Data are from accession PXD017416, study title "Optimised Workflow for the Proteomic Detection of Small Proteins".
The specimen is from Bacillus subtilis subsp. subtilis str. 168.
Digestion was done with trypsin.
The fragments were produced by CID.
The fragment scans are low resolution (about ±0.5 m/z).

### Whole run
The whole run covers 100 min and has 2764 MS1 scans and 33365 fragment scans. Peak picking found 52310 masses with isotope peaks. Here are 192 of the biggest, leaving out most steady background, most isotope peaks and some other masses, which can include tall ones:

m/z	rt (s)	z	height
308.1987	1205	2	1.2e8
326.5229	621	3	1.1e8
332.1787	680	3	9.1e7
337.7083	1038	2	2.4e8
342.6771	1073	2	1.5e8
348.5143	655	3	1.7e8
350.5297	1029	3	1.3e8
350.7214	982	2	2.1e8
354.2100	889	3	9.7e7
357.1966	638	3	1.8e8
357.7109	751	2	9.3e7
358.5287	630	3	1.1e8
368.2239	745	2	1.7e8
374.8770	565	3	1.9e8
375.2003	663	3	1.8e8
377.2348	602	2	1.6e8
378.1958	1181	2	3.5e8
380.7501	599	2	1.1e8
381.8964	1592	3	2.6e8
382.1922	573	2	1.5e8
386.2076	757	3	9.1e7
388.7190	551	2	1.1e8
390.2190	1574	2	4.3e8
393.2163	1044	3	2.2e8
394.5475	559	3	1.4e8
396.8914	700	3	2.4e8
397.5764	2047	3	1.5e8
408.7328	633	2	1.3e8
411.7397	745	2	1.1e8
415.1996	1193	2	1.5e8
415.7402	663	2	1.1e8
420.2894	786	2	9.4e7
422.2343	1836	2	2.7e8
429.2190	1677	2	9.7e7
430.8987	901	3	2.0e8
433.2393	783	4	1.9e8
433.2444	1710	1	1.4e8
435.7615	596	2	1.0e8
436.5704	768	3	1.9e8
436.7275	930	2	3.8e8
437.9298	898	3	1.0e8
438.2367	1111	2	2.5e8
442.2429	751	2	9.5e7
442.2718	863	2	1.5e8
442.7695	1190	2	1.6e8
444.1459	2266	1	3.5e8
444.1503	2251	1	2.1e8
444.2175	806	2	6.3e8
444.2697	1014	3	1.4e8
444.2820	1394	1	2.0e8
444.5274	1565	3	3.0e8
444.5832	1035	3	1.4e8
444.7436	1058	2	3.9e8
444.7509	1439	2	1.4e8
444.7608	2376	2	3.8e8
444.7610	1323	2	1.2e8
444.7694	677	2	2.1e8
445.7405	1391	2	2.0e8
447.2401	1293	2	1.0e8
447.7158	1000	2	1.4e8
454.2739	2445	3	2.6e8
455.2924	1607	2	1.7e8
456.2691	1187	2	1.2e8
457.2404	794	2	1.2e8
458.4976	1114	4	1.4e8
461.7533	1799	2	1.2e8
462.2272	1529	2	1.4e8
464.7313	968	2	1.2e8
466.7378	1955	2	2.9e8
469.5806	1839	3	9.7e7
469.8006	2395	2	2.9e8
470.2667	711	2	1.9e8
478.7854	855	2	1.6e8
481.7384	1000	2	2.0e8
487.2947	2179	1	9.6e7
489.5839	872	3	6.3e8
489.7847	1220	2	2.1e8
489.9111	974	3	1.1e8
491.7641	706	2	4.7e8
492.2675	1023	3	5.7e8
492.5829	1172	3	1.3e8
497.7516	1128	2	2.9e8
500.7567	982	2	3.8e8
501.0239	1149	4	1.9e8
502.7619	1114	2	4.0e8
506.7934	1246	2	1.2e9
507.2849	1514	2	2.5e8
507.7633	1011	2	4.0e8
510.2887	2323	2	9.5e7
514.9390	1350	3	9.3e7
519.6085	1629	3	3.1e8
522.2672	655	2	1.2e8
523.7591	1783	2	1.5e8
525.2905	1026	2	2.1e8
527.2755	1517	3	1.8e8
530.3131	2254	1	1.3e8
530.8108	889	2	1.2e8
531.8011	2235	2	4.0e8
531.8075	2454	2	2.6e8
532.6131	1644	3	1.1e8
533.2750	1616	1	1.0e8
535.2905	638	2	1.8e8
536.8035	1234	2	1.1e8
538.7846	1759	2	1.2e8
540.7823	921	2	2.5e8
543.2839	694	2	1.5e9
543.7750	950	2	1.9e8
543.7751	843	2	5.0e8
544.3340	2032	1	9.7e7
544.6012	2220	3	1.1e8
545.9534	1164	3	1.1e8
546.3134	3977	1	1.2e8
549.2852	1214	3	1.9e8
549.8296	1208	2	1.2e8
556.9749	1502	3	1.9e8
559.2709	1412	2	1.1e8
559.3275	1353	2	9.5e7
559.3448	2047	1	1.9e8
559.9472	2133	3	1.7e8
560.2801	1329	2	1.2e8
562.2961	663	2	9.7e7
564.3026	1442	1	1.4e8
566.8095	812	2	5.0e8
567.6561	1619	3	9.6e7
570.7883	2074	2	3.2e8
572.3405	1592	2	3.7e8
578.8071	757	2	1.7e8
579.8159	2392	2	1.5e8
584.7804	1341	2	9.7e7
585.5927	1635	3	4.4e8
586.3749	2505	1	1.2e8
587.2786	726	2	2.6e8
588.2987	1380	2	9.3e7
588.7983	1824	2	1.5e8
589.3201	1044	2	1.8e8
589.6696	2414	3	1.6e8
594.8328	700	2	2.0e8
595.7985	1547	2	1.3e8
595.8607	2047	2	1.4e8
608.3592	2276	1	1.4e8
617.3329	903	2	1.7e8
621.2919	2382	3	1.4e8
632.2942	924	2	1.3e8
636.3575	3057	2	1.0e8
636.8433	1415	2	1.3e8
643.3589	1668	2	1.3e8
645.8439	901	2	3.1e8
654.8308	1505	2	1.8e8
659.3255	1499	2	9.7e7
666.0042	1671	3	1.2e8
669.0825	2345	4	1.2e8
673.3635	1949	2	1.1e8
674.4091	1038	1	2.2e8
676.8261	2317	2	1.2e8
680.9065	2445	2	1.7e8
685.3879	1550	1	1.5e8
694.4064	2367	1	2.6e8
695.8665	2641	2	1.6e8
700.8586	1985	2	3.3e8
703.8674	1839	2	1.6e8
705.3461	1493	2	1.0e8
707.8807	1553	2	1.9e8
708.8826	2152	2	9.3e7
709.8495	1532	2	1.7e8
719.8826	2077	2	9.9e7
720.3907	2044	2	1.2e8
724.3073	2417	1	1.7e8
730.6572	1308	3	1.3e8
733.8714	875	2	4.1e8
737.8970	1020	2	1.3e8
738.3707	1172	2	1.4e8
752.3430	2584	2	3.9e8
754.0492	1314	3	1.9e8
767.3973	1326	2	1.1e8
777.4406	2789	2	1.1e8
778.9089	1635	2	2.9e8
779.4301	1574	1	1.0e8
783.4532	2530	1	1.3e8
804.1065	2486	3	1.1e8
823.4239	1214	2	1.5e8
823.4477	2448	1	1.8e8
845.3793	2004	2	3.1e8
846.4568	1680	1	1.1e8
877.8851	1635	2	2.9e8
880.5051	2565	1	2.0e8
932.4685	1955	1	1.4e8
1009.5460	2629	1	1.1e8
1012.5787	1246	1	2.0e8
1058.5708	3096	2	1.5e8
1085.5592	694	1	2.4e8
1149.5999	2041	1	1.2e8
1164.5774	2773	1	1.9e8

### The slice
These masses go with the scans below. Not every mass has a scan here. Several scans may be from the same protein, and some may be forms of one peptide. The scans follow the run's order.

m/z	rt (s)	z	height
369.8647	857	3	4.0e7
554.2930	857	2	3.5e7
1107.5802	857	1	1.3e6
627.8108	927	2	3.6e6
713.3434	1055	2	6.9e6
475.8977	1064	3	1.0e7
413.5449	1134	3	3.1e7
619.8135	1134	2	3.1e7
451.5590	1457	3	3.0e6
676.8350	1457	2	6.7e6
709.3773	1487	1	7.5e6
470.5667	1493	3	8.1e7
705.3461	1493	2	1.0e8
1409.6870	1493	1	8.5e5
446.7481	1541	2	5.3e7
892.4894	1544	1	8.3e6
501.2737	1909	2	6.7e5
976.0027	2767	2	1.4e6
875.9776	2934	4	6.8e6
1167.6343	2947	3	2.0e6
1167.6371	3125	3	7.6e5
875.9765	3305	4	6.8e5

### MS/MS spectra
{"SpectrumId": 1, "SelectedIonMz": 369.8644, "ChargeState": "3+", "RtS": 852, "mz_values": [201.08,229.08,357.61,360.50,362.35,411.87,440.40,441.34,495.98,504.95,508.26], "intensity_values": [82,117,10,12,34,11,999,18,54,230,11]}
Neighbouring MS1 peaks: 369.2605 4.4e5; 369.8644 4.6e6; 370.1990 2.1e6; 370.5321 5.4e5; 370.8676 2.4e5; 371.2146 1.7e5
Proposed sequence: VEGVSKGFER
ID confidence: 99%
Other candidates: none
Protein: Large ribosomal subunit protein uL6 (rplF, P46898)
Fragment assignments:
| m/z | ion |
|---|---|
| 440.40 | y8 2+ |
| 504.95 | y9 2+ |
| 229.08 | b2 |
| 201.08 | a2 |
| 495.98 | y9-H2O 2+ |
| 362.35 | y6 2+ |

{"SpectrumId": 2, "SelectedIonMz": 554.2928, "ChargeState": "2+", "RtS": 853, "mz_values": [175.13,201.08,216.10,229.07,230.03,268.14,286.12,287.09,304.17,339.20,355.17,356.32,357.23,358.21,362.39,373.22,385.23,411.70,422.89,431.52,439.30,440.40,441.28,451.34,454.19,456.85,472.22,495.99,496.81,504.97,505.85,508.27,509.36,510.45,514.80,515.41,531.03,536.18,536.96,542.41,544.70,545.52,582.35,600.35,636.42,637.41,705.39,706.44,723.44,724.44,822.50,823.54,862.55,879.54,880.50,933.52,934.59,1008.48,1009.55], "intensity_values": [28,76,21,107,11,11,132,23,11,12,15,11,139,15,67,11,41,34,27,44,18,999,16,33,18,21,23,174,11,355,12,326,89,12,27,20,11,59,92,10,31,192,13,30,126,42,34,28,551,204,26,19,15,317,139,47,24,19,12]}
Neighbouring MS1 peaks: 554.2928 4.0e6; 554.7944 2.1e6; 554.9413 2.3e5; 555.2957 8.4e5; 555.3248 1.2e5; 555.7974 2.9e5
The same neutral mass as scan 1, in a different charge state and at about the same time. Recurring here: scan 1's b2, y6 2+, y8 2+ and y9 2+.
Proposed sequence: VEGVSKGFER
ID confidence: 99%
Other candidates: none
Protein: Large ribosomal subunit protein uL6 (rplF, P46898)
Fragment assignments:
| m/z | ion |
|---|---|
| 440.40 | y8 2+ |
| 723.44 | y6 |
| 504.97 | y9 2+ |
| 508.27 | y4 |
| 879.54 | y8 |
| 724.44 | y6 isotope |
| 545.52 | prec-H2O 2+ |
| 495.99 | y9-H2O 2+ |
| 357.23 | a4 |
| 880.50 | y8 isotope |
| 286.12 | b3 |
| 636.42 | y5 |
| 229.07 | b2 |
| 509.36 | y4 isotope |
| 201.08 | a2 |
| 362.39 | y6 2+ |
| 933.52 | b9 |
| 637.41 | y5 isotope |
| 385.23 | b4 |
| 411.70 | y7 2+ |
| 705.39 | y6-H2O |
| 451.34 | y3 |
| 600.35 | b6 |
| 175.13 | y1 |
| 822.50 | y7 |
| 934.59 | b9 isotope |
| 472.22 | b5 |
| 304.17 | y2 |

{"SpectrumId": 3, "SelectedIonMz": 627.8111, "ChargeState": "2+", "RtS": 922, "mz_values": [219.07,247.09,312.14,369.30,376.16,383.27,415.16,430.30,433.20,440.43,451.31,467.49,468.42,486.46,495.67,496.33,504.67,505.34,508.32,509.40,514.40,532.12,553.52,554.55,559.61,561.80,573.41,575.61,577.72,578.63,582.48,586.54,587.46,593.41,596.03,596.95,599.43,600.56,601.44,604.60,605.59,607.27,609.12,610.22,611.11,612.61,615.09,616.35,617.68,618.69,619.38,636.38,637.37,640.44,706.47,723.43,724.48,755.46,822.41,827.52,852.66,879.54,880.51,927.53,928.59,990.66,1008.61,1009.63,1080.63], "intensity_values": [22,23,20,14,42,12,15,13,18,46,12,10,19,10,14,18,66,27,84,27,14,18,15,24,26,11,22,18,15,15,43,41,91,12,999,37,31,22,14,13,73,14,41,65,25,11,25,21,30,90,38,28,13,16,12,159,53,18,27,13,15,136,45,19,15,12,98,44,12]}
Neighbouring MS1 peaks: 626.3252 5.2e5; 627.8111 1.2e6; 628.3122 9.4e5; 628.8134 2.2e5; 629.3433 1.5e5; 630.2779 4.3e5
Against scan 2, the neutral mass is about 147.04 Da heavier. Shared peaks include scan 2's y4, y5, y6, y7, y8 and y8 2+. Shifted by that mass: scan 2's b2 to 376.16 (b3 here).
Proposed sequence: M[Oxidation]VEGVSKGFER
ID confidence: 99%
Other candidates: none
Protein: Large ribosomal subunit protein uL6 (rplF, P46898)
Fragment assignments:
| m/z | ion |
|---|---|
| 723.43 | y6 |
| 879.54 | y8 |
| 1008.61 | y9 |
| 618.69 | prec-H2O 2+ |
| 508.32 | y4 |
| 724.48 | y6 isotope |
| 440.43 | y8 2+ |
| 880.51 | y8 isotope |
| 1009.63 | y9 isotope |
| 376.16 | b3 |
| 636.38 | y5 |
| 509.40 | y4 isotope |
| 822.41 | y7 |
| 554.55 | y10 2+ |
| 247.09 | b2 |
| 637.37 | y5 isotope |

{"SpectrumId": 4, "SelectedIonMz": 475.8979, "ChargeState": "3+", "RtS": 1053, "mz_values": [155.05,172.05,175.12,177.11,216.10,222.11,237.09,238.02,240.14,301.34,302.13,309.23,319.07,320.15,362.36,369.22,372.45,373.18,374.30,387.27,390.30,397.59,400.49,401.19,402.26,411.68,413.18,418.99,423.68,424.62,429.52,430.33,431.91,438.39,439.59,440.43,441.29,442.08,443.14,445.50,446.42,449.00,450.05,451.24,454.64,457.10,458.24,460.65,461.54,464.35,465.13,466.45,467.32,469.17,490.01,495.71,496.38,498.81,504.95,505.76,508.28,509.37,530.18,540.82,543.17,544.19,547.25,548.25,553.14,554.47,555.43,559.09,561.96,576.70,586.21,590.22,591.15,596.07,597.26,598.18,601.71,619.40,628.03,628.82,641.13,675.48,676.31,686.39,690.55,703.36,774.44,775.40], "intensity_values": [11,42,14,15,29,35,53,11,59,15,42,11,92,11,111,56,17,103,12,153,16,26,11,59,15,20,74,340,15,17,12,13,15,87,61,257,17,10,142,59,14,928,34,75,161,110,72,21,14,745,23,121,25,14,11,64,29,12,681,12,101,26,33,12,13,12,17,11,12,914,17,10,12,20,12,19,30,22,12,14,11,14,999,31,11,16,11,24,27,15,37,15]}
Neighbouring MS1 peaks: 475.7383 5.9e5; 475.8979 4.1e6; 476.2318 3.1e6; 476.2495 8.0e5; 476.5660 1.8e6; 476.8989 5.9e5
Against scan 3, this peptide measures about 171.06 Da heavier. Shared peaks include scan 3's y4, y8 2+ and y10 2+.
Proposed sequence: GNM[Oxidation]VEGVSKGFER
ID confidence: 99%
Other candidates: none
Protein: Large ribosomal subunit protein uL6 (rplF, P46898)
Fragment assignments:
| m/z | ion |
|---|---|
| 628.03 | y11 2+ |
| 554.47 | y10 2+ |
| 504.95 | y9 2+ |
| 418.99 | y11 3+ |
| 440.43 | y8 2+ |
| 362.36 | y6 2+ |
| 457.10 | y12 3+ |
| 508.28 | y4 |
| 319.07 | b3 |
| 401.19 | b4-NH3 |
| 172.05 | b2 |
| 302.13 | b3-NH3 |
| 530.18 | b5-NH3 |
| 509.37 | y4 isotope |
| 402.26 | b4-NH3 isotope |

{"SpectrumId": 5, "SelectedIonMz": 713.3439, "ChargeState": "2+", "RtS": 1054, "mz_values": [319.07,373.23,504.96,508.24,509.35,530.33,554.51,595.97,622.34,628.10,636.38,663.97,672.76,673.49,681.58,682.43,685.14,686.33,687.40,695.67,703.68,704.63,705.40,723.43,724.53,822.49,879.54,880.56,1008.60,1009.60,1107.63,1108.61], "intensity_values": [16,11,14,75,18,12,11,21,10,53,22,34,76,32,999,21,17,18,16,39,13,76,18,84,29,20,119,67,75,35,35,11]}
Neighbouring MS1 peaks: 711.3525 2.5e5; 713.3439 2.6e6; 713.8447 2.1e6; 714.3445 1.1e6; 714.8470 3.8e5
Compared with scan 3, this peptide measures about 171.07 Da heavier. Recurring here: that scan's y4, y5, y6, y8 and y9.
Proposed sequence: GNM[Oxidation]VEGVSKGFER
ID confidence: 99%
Other candidates: none
Protein: Large ribosomal subunit protein uL6 (rplF, P46898)
Fragment assignments:
| m/z | ion |
|---|---|
| 879.54 | y8 |
| 723.43 | y6 |
| 508.24 | y4 |
| 1008.60 | y9 |
| 880.56 | y8 isotope |
| 628.10 | y11 2+ |
| 1009.60 | y9 isotope |
| 1107.63 | y10 |
| 724.53 | y6 isotope |
| 636.38 | y5 |
| 509.35 | y4 isotope |
| 686.33 | b7-NH3 |
| 1108.61 | y10 isotope |

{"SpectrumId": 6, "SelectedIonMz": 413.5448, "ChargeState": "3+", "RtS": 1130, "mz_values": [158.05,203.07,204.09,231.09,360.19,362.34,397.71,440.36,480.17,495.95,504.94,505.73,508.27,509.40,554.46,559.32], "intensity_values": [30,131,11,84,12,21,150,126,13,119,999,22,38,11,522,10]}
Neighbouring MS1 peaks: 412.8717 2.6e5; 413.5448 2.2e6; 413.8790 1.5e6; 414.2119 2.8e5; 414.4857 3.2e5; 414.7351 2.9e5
Against scan 3, this peptide measures about 16.00 Da lighter. The peaks in common include scan 3's y4, y8 2+ and y10 2+. Shifted by that mass: scan 3's b2 to 231.09, b3 to 360.19.
Proposed sequence: MVEGVSKGFER
ID confidence: 99%
Other candidates: none
Protein: Large ribosomal subunit protein uL6 (rplF, P46898)
Fragment assignments:
| m/z | ion |
|---|---|
| 504.94 | y9 2+ |
| 554.46 | y10 2+ |
| 203.07 | a2 |
| 440.36 | y8 2+ |
| 495.95 | y9-H2O 2+ |
| 231.09 | b2 |
| 508.27 | y4 |
| 158.05 | y1-NH3 |
| 362.34 | y6 2+ |
| 360.19 | b3 |
| 509.40 | y4 isotope |

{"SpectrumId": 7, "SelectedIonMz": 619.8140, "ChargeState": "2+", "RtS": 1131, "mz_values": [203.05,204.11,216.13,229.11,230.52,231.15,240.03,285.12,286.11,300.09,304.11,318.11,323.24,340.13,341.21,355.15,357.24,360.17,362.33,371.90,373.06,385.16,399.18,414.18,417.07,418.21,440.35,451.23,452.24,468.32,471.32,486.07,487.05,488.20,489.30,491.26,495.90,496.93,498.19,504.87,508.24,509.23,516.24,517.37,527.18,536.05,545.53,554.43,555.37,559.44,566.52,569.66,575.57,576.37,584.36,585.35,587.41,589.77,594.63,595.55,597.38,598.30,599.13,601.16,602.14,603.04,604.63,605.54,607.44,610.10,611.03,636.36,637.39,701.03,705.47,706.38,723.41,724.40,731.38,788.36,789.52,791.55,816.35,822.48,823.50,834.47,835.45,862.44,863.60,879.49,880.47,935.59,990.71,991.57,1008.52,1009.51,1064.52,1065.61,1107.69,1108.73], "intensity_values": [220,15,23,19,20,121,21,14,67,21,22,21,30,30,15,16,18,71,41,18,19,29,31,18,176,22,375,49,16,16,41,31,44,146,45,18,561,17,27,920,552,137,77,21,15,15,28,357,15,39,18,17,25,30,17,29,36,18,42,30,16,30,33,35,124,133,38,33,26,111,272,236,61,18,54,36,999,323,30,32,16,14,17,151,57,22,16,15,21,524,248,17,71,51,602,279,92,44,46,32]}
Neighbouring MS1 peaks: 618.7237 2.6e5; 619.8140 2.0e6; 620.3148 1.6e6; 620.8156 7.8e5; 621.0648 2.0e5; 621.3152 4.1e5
Same neutral mass as scan 6, in a different charge state and at about the same time. Shared peaks include scan 6's b2, b3, y4, y8 2+, y9 2+ and y10 2+.
Proposed sequence: MVEGVSKGFER
ID confidence: 99%
Other candidates: none
Protein: Large ribosomal subunit protein uL6 (rplF, P46898)
Fragment assignments:
| m/z | ion |
|---|---|
| 723.41 | y6 |
| 504.87 | y9 2+ |
| 1008.52 | y9 |
| 495.90 | y9-H2O 2+ |
| 508.24 | y4 |
| 879.49 | y8 |
| 440.35 | y8 2+ |
| 554.43 | y10 2+ |
| 724.40 | y6 isotope |
| 1009.51 | y9 isotope |
| 611.03 | prec-H2O 2+ |
| 880.47 | y8 isotope |
| 636.36 | y5 |
| 203.05 | a2 |
| 417.07 | b4 |
| 822.48 | y7 |
| 488.20 | a5 |
| 509.23 | y4 isotope |
| 231.15 | b2 |
| 1064.52 | b10 |
| 516.24 | b5 |
| 360.17 | b3 |
| 286.11 | y2-H2O |
| 637.39 | y5 isotope |
| 823.50 | y7 isotope |
| 705.47 | y6-H2O |
| 451.23 | y3 |
| 1107.69 | y10 |
| 1065.61 | b10 isotope |
| 788.36 | b8 |
| 1108.73 | y10 isotope |
| 399.18 | b4-H2O |
| 731.38 | b7 |
| 585.35 | b6-H2O |
| 498.19 | b5-H2O |
| 418.21 | b4 isotope |
| 304.11 | y2 |
| 517.37 | b5 isotope |
| 452.24 | y3 isotope |
| 789.52 | b8 isotope |

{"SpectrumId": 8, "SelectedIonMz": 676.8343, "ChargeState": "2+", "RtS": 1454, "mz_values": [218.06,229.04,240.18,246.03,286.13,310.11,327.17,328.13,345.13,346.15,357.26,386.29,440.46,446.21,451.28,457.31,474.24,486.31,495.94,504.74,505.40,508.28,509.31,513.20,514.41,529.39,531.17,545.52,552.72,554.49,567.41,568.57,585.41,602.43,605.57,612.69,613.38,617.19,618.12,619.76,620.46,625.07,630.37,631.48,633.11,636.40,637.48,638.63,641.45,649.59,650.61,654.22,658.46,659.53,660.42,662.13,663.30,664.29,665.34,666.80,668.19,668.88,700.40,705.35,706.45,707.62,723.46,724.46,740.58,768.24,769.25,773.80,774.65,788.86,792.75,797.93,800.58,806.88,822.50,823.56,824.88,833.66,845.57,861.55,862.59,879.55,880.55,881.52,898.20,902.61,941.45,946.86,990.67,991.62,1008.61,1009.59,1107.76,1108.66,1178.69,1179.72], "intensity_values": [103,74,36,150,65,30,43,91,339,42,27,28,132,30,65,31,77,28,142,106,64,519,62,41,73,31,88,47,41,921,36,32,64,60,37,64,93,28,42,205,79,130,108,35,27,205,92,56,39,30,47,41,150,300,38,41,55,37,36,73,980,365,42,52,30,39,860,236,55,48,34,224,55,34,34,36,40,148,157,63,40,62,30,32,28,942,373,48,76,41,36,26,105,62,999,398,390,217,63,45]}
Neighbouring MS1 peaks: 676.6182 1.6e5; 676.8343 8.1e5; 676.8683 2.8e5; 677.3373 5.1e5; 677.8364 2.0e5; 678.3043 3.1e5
Against scan 7, this peptide measures about 114.04 Da heavier. Shared peaks include scan 7's y6, y7, y8, y8 2+, y9, y9 2+, y10 and y10 2+. Shifted by that mass: that scan's b2 to 345.13 (b3 here), b3 to 474.24 (b4 here), b4 to 531.17 (b5 here), b5 to 630.37 (b6 here), b7 to 845.57 (b8 here).
Proposed sequence: NMVEGVSKGFER
ID confidence: 99%
Other candidates: none
Protein: Large ribosomal subunit protein uL6 (rplF, P46898)
Fragment assignments:
| m/z | ion |
|---|---|
| 1008.61 | y9 |
| 668.19 | prec-H2O 2+ |
| 879.55 | y8 |
| 554.49 | y10 2+ |
| 723.46 | y6 |
| 508.28 | y4 |
| 1009.59 | y9 isotope |
| 1107.76 | y10 |
| 880.55 | y8 isotope |
| 345.13 | b3 |
| 724.46 | y6 isotope |
| 1108.66 | y10 isotope |
| 636.40 | y5 |
| 619.76 | y11 2+ |
| 822.50 | y7 |
| 246.03 | b2 |
| 495.94 | y9-H2O 2+ |
| 440.46 | y8 2+ |
| 630.37 | b6 |
| 504.74 | y9 2+ |
| 218.06 | a2 |
| 613.38 | b6-NH3 |
| 637.48 | y5 isotope |
| 328.13 | b3-NH3 |
| 531.17 | b5 |
| 474.24 | b4 |
| 229.04 | b2-NH3 |
| 451.28 | y3 |
| 1178.69 | b11 |
| 823.56 | y7 isotope |
| 509.31 | y4 isotope |
| 1179.72 | b11 isotope |
| 327.17 | b3-H2O |
| 700.40 | b7-NH3 |
| 513.20 | b5-H2O |
| 902.61 | b9 |
| 631.48 | b6 isotope |
| 861.55 | y8-H2O |
| 457.31 | b4-NH3 |
| 845.57 | b8 |
| 446.21 | a4 |

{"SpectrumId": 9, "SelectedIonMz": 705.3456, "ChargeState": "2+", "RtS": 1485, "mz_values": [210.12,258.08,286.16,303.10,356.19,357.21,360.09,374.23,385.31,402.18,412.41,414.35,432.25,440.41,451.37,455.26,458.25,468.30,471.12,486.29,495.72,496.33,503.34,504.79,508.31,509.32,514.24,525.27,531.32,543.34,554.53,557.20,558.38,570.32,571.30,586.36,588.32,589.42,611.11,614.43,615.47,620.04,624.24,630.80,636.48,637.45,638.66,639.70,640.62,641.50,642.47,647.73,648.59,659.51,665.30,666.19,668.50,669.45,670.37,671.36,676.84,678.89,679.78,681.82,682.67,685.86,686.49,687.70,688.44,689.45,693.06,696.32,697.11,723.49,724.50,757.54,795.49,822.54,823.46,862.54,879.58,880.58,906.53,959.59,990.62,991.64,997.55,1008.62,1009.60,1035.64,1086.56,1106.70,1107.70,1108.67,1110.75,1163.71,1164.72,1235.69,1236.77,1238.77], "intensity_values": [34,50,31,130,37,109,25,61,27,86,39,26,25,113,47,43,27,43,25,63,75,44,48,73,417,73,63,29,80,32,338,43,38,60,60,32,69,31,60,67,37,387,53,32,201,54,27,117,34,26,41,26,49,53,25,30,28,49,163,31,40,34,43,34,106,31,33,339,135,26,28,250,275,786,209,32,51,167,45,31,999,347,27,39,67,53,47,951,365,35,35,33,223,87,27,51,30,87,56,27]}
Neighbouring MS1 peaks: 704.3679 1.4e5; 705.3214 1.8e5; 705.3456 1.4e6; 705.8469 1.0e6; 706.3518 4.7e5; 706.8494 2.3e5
Compared with scan 4, the neutral mass is about 16.00 Da lighter. Shared peaks include that scan's y4, y8 2+ and y10 2+. Moved by the same mass, divided by the ion's charge: scan 4's b3 to 303.10, y11 2+ to 620.04.
Proposed sequence: GNMVEGVSKGFER
ID confidence: 99%
Other candidates: none
Protein: Large ribosomal subunit protein uL6 (rplF, P46898)
Fragment assignments:
| m/z | ion |
|---|---|
| 879.58 | y8 |
| 1008.62 | y9 |
| 723.49 | y6 |
| 508.31 | y4 |
| 620.04 | y11 2+ |
| 1009.60 | y9 isotope |
| 880.58 | y8 isotope |
| 554.53 | y10 2+ |
| 696.32 | prec-H2O 2+ |
| 1107.70 | y10 |
| 724.50 | y6 isotope |
| 636.48 | y5 |
| 822.54 | y7 |
| 670.37 | b7-NH3 |
| 303.10 | b3 |
| 440.41 | y8 2+ |
| 1108.67 | y10 isotope |
| 1235.69 | b12 |
| 402.18 | b4 |
| 531.32 | b5 |
| 509.32 | y4 isotope |
| 588.32 | b6 |
| 990.62 | y9-H2O |
| 514.24 | b5-NH3 |
| 374.23 | a4 |
| 570.32 | b6-H2O |
| 1236.77 | b12 isotope |
| 637.45 | y5 isotope |
| 669.45 | b7-H2O |
| 503.34 | a5 |
| 451.37 | y3 |
| 823.46 | y7 isotope |
| 959.59 | b10 |
| 1106.70 | b11 |
| 671.36 | b7-NH3 isotope |
| 589.42 | b6 isotope |
| 862.54 | y8-NH3 |
| 385.31 | b4-NH3 |
| 1238.77 | y11 |

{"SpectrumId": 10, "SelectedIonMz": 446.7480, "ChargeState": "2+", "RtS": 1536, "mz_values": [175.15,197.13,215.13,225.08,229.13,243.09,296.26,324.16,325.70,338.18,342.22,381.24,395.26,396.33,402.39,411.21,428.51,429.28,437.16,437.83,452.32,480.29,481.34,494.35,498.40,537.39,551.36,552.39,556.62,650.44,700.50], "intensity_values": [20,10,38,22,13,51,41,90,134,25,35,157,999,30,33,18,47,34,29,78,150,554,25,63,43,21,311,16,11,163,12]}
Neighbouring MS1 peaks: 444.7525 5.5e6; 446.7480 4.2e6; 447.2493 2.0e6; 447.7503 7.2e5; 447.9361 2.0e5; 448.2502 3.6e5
Proposed sequence: ELVGVGYR
ID confidence: 99%
Other candidates: none
Protein: Large ribosomal subunit protein uL6 (rplF, P46898)
Fragment assignments:
| m/z | ion |
|---|---|
| 395.26 | y3 |
| 480.29 | b5-H2O |
| 551.36 | y5 |
| 650.44 | y6 |
| 381.24 | b4-H2O |
| 325.70 | y6 2+ |
| 324.16 | b3-H2O |
| 437.83 | prec-H2O 2+ |
| 494.35 | y4 |
| 243.09 | b2 |
| 498.40 | b5 |
| 215.13 | a2 |
| 342.22 | b3 |
| 396.33 | y3 isotope |
| 338.18 | y2 |
| 225.08 | b2-H2O |
| 537.39 | b6-H2O |
| 175.15 | y1 |
| 552.39 | y5 isotope |
| 700.50 | b7-H2O |

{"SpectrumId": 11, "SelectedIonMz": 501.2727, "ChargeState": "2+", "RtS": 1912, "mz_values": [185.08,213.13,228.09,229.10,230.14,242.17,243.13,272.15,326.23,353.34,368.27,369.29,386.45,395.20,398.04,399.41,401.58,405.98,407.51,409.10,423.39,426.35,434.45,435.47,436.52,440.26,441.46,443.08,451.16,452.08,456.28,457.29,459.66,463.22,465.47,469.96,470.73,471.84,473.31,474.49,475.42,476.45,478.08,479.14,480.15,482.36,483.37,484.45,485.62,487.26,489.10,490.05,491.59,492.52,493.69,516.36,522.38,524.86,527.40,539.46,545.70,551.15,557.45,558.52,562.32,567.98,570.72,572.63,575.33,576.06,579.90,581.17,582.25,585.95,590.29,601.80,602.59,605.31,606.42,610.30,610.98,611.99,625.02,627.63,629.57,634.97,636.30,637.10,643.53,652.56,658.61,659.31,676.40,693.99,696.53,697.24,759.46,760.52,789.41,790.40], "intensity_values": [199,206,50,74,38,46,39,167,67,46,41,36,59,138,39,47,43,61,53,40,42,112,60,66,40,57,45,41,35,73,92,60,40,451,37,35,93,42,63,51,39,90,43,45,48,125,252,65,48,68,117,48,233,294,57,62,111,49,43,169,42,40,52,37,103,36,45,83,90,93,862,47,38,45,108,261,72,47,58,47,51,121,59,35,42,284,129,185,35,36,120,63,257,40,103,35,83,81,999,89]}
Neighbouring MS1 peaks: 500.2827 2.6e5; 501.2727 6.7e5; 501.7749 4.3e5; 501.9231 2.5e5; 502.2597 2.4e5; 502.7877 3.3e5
Proposed sequence: LVLNVGYSH
ID confidence: 99%
Other candidates: none
Protein: Large ribosomal subunit protein uL6 (rplF, P46898)
Fragment assignments:
| m/z | ion |
|---|---|
| 789.41 | y7 |
| 463.22 | y4 |
| 492.52 | prec-H2O 2+ |
| 676.40 | y6 |
| 213.13 | b2 |
| 539.46 | b5 |
| 395.20 | y7 2+ |
| 522.38 | b5-NH3 |
| 562.32 | y5 |
| 790.40 | y7 isotope |
| 759.46 | b7 |
| 326.23 | b3 |
| 659.31 | y6-NH3 |
| 440.26 | b4 |

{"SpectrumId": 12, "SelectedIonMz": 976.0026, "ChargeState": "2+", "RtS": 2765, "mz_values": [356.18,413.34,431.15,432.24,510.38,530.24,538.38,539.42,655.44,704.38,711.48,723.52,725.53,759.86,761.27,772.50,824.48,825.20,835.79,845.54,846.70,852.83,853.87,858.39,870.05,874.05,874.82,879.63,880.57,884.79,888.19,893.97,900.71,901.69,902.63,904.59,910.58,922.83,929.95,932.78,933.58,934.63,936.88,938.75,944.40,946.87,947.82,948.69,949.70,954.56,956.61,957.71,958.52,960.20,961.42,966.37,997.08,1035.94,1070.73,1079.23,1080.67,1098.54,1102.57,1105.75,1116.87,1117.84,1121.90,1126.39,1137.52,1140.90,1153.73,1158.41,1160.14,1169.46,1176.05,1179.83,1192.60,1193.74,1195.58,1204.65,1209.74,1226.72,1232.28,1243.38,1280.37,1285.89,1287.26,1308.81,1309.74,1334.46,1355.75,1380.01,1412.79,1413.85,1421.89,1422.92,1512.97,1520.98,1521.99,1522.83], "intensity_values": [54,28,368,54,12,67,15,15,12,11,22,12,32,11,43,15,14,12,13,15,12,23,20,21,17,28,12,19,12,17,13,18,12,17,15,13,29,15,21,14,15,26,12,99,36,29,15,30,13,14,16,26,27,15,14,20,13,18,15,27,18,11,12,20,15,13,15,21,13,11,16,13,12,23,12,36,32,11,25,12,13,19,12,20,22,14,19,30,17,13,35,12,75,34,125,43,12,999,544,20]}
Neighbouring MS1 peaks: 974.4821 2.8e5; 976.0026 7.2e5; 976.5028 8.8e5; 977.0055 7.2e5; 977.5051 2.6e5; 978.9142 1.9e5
Proposed sequence: LVLNVGYSHPVEIVPEEG
ID confidence: 99%
Other candidates: none
Protein: Large ribosomal subunit protein uL6 (rplF, P46898)
Fragment assignments:
| m/z | ion |
|---|---|
| 1520.98 | b14 |
| 1521.99 | b14 isotope |
| 431.15 | y4 |
| 1421.89 | b13 |
| 938.75 | b17 2+ |
| 1412.79 | y13 |
| 530.24 | y5 |
| 432.24 | y4 isotope |
| 1422.92 | b13 isotope |
| 1179.83 | b11 |
| 1355.75 | y12 |
| 1413.85 | y13 isotope |
| 1192.60 | y11 |
| 1308.81 | b12 |
| 910.58 | y17-H2O 2+ |
| 874.05 | b16 2+ |
| 413.34 | y4-H2O |
| 711.48 | b13 2+ |
| 1105.75 | y10 |
| 1309.74 | b12 isotope |
| 1193.74 | y11 isotope |

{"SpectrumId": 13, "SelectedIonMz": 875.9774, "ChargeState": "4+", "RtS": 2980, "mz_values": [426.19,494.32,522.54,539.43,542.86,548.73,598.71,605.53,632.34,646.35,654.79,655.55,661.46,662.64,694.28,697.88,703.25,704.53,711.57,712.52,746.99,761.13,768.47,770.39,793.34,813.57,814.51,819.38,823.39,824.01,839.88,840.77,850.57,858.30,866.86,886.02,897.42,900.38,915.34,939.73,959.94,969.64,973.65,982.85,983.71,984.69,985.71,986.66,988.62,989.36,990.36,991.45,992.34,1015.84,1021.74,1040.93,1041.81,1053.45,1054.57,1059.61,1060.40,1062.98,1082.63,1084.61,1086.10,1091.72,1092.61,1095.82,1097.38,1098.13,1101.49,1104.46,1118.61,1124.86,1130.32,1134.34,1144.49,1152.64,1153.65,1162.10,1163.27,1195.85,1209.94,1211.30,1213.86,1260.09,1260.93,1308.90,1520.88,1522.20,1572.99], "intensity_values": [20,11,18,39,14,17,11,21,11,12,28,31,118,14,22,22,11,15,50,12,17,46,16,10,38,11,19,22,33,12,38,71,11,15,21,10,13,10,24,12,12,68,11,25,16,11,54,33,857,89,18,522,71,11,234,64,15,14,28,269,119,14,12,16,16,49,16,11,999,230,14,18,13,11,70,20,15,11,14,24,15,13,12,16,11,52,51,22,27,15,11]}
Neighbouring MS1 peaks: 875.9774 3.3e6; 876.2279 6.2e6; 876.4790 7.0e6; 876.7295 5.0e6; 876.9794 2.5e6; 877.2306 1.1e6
Proposed sequence: LVLNVGYSHPVEIVPEEGIEIEVPSQTKVVVK
ID confidence: 99%
Other candidates: none
Protein: Large ribosomal subunit protein uL6 (rplF, P46898)
Fragment assignments:
| m/z | ion |
|---|---|
| 1097.38 | y20 2+ |
| 988.62 | y27 3+ |
| 991.45 | y18 2+ |
| 1059.61 | y29 3+ |
| 661.46 | y18 3+ |
| 1040.93 | y19 2+ |
| 985.71 | y9 |
| 711.57 | b13 2+ |
| 761.13 | b14 2+ |
| 539.43 | b5 |
| 986.66 | y9 isotope |
| 1520.88 | b14 |
| 694.28 | y19 3+ |

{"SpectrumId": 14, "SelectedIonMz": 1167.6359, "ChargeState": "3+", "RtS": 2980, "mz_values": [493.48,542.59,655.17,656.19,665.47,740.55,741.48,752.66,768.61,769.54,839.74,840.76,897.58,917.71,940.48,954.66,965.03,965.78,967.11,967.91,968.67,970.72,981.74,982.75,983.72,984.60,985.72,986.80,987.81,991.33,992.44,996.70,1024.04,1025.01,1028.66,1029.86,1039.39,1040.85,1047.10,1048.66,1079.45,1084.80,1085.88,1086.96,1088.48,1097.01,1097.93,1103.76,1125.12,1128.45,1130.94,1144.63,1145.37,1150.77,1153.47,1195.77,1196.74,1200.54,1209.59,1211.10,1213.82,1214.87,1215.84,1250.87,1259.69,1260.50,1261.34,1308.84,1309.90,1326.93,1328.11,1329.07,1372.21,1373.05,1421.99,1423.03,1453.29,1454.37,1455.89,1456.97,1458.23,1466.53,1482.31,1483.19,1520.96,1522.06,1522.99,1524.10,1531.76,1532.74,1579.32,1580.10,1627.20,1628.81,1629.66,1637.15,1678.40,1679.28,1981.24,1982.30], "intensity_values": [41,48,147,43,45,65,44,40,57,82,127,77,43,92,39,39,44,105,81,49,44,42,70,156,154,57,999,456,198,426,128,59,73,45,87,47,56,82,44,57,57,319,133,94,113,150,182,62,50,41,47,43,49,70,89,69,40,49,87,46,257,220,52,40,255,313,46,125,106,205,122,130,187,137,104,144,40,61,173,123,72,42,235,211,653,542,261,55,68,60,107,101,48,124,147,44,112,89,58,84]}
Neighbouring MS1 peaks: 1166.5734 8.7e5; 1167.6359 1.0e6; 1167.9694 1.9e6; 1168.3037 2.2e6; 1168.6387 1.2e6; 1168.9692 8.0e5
Same neutral mass as scan 13, in a different charge state and at about the same time. Shared peaks include scan 13's b14, y9, y18 2+ and y19 2+.
Proposed sequence: LVLNVGYSHPVEIVPEEGIEIEVPSQTKVVVK
ID confidence: 99%
Other candidates: none
Protein: Large ribosomal subunit protein uL6 (rplF, P46898)
Fragment assignments:
| m/z | ion |
|---|---|
| 985.72 | y9 |
| 1520.96 | b14 |
| 1522.06 | b14 isotope |
| 986.80 | y9 isotope |
| 991.33 | y18 2+ |
| 1084.80 | y10 |
| 1213.82 | y11 |
| 1259.69 | y23 2+ |
| 1214.87 | y11 isotope |
| 1326.93 | y12 |
| 1372.21 | y25 2+ |
| 1455.89 | y13 |
| 1097.01 | y30 3+ or y20 2+ |
| 1085.88 | y10 isotope |
| 1308.84 | b12 |
| 1628.81 | b30 2+ |
| 1456.97 | y13 isotope |
| 1328.11 | y12 isotope |
| 1088.48 | b20 2+ or y20-H2O 2+ |
| 1678.40 | b31 2+ |
| 1579.32 | b29 2+ or y29-H2O 2+ |
| 1421.99 | b13 |
| 1209.59 | b22 2+ |
| 1982.30 | y18 isotope |
| 1040.85 | y19 2+ |
| 967.11 | b18 2+ |
| 1195.77 | y11-H2O |
| 1981.24 | y18 |
| 1144.63 | b21 2+ |
| 493.48 | y9 2+ |
| 1196.74 | y11-H2O isotope |
| 1453.29 | y26 2+ |

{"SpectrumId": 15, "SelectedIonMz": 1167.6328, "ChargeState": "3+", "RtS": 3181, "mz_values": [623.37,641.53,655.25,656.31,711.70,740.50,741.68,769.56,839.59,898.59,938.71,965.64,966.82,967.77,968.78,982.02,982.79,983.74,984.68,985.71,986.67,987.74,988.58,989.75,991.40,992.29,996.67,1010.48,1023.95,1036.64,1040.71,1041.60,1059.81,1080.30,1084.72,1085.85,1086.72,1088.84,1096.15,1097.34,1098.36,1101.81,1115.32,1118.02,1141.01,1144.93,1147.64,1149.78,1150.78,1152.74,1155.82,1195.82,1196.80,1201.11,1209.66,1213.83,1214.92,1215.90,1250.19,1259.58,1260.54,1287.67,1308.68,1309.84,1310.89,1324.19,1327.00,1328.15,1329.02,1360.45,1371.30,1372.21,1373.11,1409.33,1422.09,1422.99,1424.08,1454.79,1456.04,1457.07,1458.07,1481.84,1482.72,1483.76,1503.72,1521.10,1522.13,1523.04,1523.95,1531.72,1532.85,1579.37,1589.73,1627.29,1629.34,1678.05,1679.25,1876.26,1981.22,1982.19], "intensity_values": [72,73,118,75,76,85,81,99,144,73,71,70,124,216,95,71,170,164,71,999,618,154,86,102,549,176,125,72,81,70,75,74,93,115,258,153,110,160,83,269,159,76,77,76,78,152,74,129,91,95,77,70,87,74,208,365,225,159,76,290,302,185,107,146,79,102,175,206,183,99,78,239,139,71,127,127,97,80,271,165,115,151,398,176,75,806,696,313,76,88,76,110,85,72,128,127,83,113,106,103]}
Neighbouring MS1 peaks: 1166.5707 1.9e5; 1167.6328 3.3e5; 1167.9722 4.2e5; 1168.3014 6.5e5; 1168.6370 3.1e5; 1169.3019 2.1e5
Same neutral mass as scan 13, at another charge, but 3 min later. The peaks in common include scan 13's b13 2+, b14, y9, y18 2+ and y19 2+.
Proposed sequence: LVLNVGYSHPVEIVPEEGIEIEVPSQTKVVVK
ID confidence: 99%
Other candidates: none
Protein: Large ribosomal subunit protein uL6 (rplF, P46898)
Fragment assignments:
| m/z | ion |
|---|---|
| 985.71 | y9 |
| 1521.10 | b14 |
| 1522.13 | b14 isotope |
| 986.67 | y9 isotope |
| 991.40 | y18 2+ |
| 1213.83 | y11 |
| 1456.04 | y13 |
| 1097.34 | y20 2+ or y30 3+ |
| 1084.72 | y10 |
| 1372.21 | y25 2+ |
| 1214.92 | y11 isotope |
| 1327.00 | y12 |
| 1457.07 | y13 isotope |
| 1085.85 | y10 isotope |
| 1144.93 | b21 2+ |
| 1481.84 | y27 2+ |
| 1309.84 | y12-NH3 |
| 1422.09 | b13 |
| 1422.99 | b13 isotope |
| 1678.05 | b31 2+ |
| 1876.26 | b17 |
| 1308.68 | b12 |
| 1981.22 | y18 |
| 1982.19 | y18 isotope |
| 1531.72 | y28 2+ |
| 1196.80 | y11-NH3 |
| 1023.95 | b19 2+ |
| 1310.89 | y12-NH3 isotope |
| 711.70 | b13 2+ |
| 1040.71 | y19 2+ |
| 938.71 | b17 2+ |
| 1195.82 | y11-H2O |
| 965.64 | b9-H2O |

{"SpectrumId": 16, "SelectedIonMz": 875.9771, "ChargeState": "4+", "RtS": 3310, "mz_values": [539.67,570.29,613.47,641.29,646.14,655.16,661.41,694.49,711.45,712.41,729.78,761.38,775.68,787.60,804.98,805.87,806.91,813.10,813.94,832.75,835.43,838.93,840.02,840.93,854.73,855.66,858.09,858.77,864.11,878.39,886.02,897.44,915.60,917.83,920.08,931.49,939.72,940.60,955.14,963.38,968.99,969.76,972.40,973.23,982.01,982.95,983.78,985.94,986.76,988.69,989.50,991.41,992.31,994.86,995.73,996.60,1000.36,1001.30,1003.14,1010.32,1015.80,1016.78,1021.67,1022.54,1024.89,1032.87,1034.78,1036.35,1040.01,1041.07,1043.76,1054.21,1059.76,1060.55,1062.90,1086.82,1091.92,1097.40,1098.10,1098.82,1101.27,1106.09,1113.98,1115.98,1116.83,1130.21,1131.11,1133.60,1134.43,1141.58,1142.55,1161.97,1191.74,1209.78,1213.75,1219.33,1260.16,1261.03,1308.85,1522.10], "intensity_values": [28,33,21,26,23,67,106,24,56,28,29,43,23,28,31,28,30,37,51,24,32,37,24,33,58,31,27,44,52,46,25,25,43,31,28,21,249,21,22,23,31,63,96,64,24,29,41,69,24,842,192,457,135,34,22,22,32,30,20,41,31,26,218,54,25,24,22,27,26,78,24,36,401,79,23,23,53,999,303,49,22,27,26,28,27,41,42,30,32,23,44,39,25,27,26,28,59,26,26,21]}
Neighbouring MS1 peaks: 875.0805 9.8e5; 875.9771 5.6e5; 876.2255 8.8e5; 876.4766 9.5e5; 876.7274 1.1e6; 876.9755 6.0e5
Same precursor as scan 13, but 6 min later. Shared peaks include scan 13's y18 2+, y18 3+, y20 2+ and y27 3+.
Proposed sequence: LVLNVGYSHPVEIVPEEGIEIEVPSQTKVVVK
ID confidence: 90%
Other candidates: none
Protein: Large ribosomal subunit protein uL6 (rplF, P46898)
Fragment assignments:
| m/z | ion |
|---|---|
| 1097.40 | y20 2+ |
| 988.69 | y27 3+ |
| 991.41 | y18 2+ |
| 1021.67 | y28 3+ |
| 661.41 | y18 3+ |
| 1213.75 | y11 |

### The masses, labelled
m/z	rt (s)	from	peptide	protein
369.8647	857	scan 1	VEGVSKGFER	rplF
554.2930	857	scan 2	VEGVSKGFER	rplF
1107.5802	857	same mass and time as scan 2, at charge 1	VEGVSKGFER	rplF
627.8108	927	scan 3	M[Oxidation]VEGVSKGFER	rplF
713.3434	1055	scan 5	GNM[Oxidation]VEGVSKGFER	rplF
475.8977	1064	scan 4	GNM[Oxidation]VEGVSKGFER	rplF
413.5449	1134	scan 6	MVEGVSKGFER	rplF
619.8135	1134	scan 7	MVEGVSKGFER	rplF
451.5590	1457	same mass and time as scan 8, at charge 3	NMVEGVSKGFER	rplF
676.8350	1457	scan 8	NMVEGVSKGFER	rplF
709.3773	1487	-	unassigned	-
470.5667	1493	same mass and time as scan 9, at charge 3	GNMVEGVSKGFER	rplF
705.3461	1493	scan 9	GNMVEGVSKGFER	rplF
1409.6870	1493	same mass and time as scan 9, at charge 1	GNMVEGVSKGFER	rplF
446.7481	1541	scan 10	ELVGVGYR	rplF
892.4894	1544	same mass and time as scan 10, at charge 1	ELVGVGYR	rplF
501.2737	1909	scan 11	LVLNVGYSH	rplF
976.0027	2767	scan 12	LVLNVGYSHPVEIVPEEG	rplF
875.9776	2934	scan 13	LVLNVGYSHPVEIVPEEGIEIEVPSQTKVVVK	rplF
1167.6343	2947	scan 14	LVLNVGYSHPVEIVPEEGIEIEVPSQTKVVVK	rplF
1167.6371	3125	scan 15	LVLNVGYSHPVEIVPEEGIEIEVPSQTKVVVK	rplF
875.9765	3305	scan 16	LVLNVGYSHPVEIVPEEGIEIEVPSQTKVVVK	rplF

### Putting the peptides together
- Scans 1, 2, 3, 4, 5, 6, 7, 8, 9, 10, 11, 12, 13, 14, 15 and 16: 8 peptides of Large ribosomal subunit protein uL6 (rplF, P46898). These scans cover residues 74-86, 89-96 and 104-135 of its 179 residues.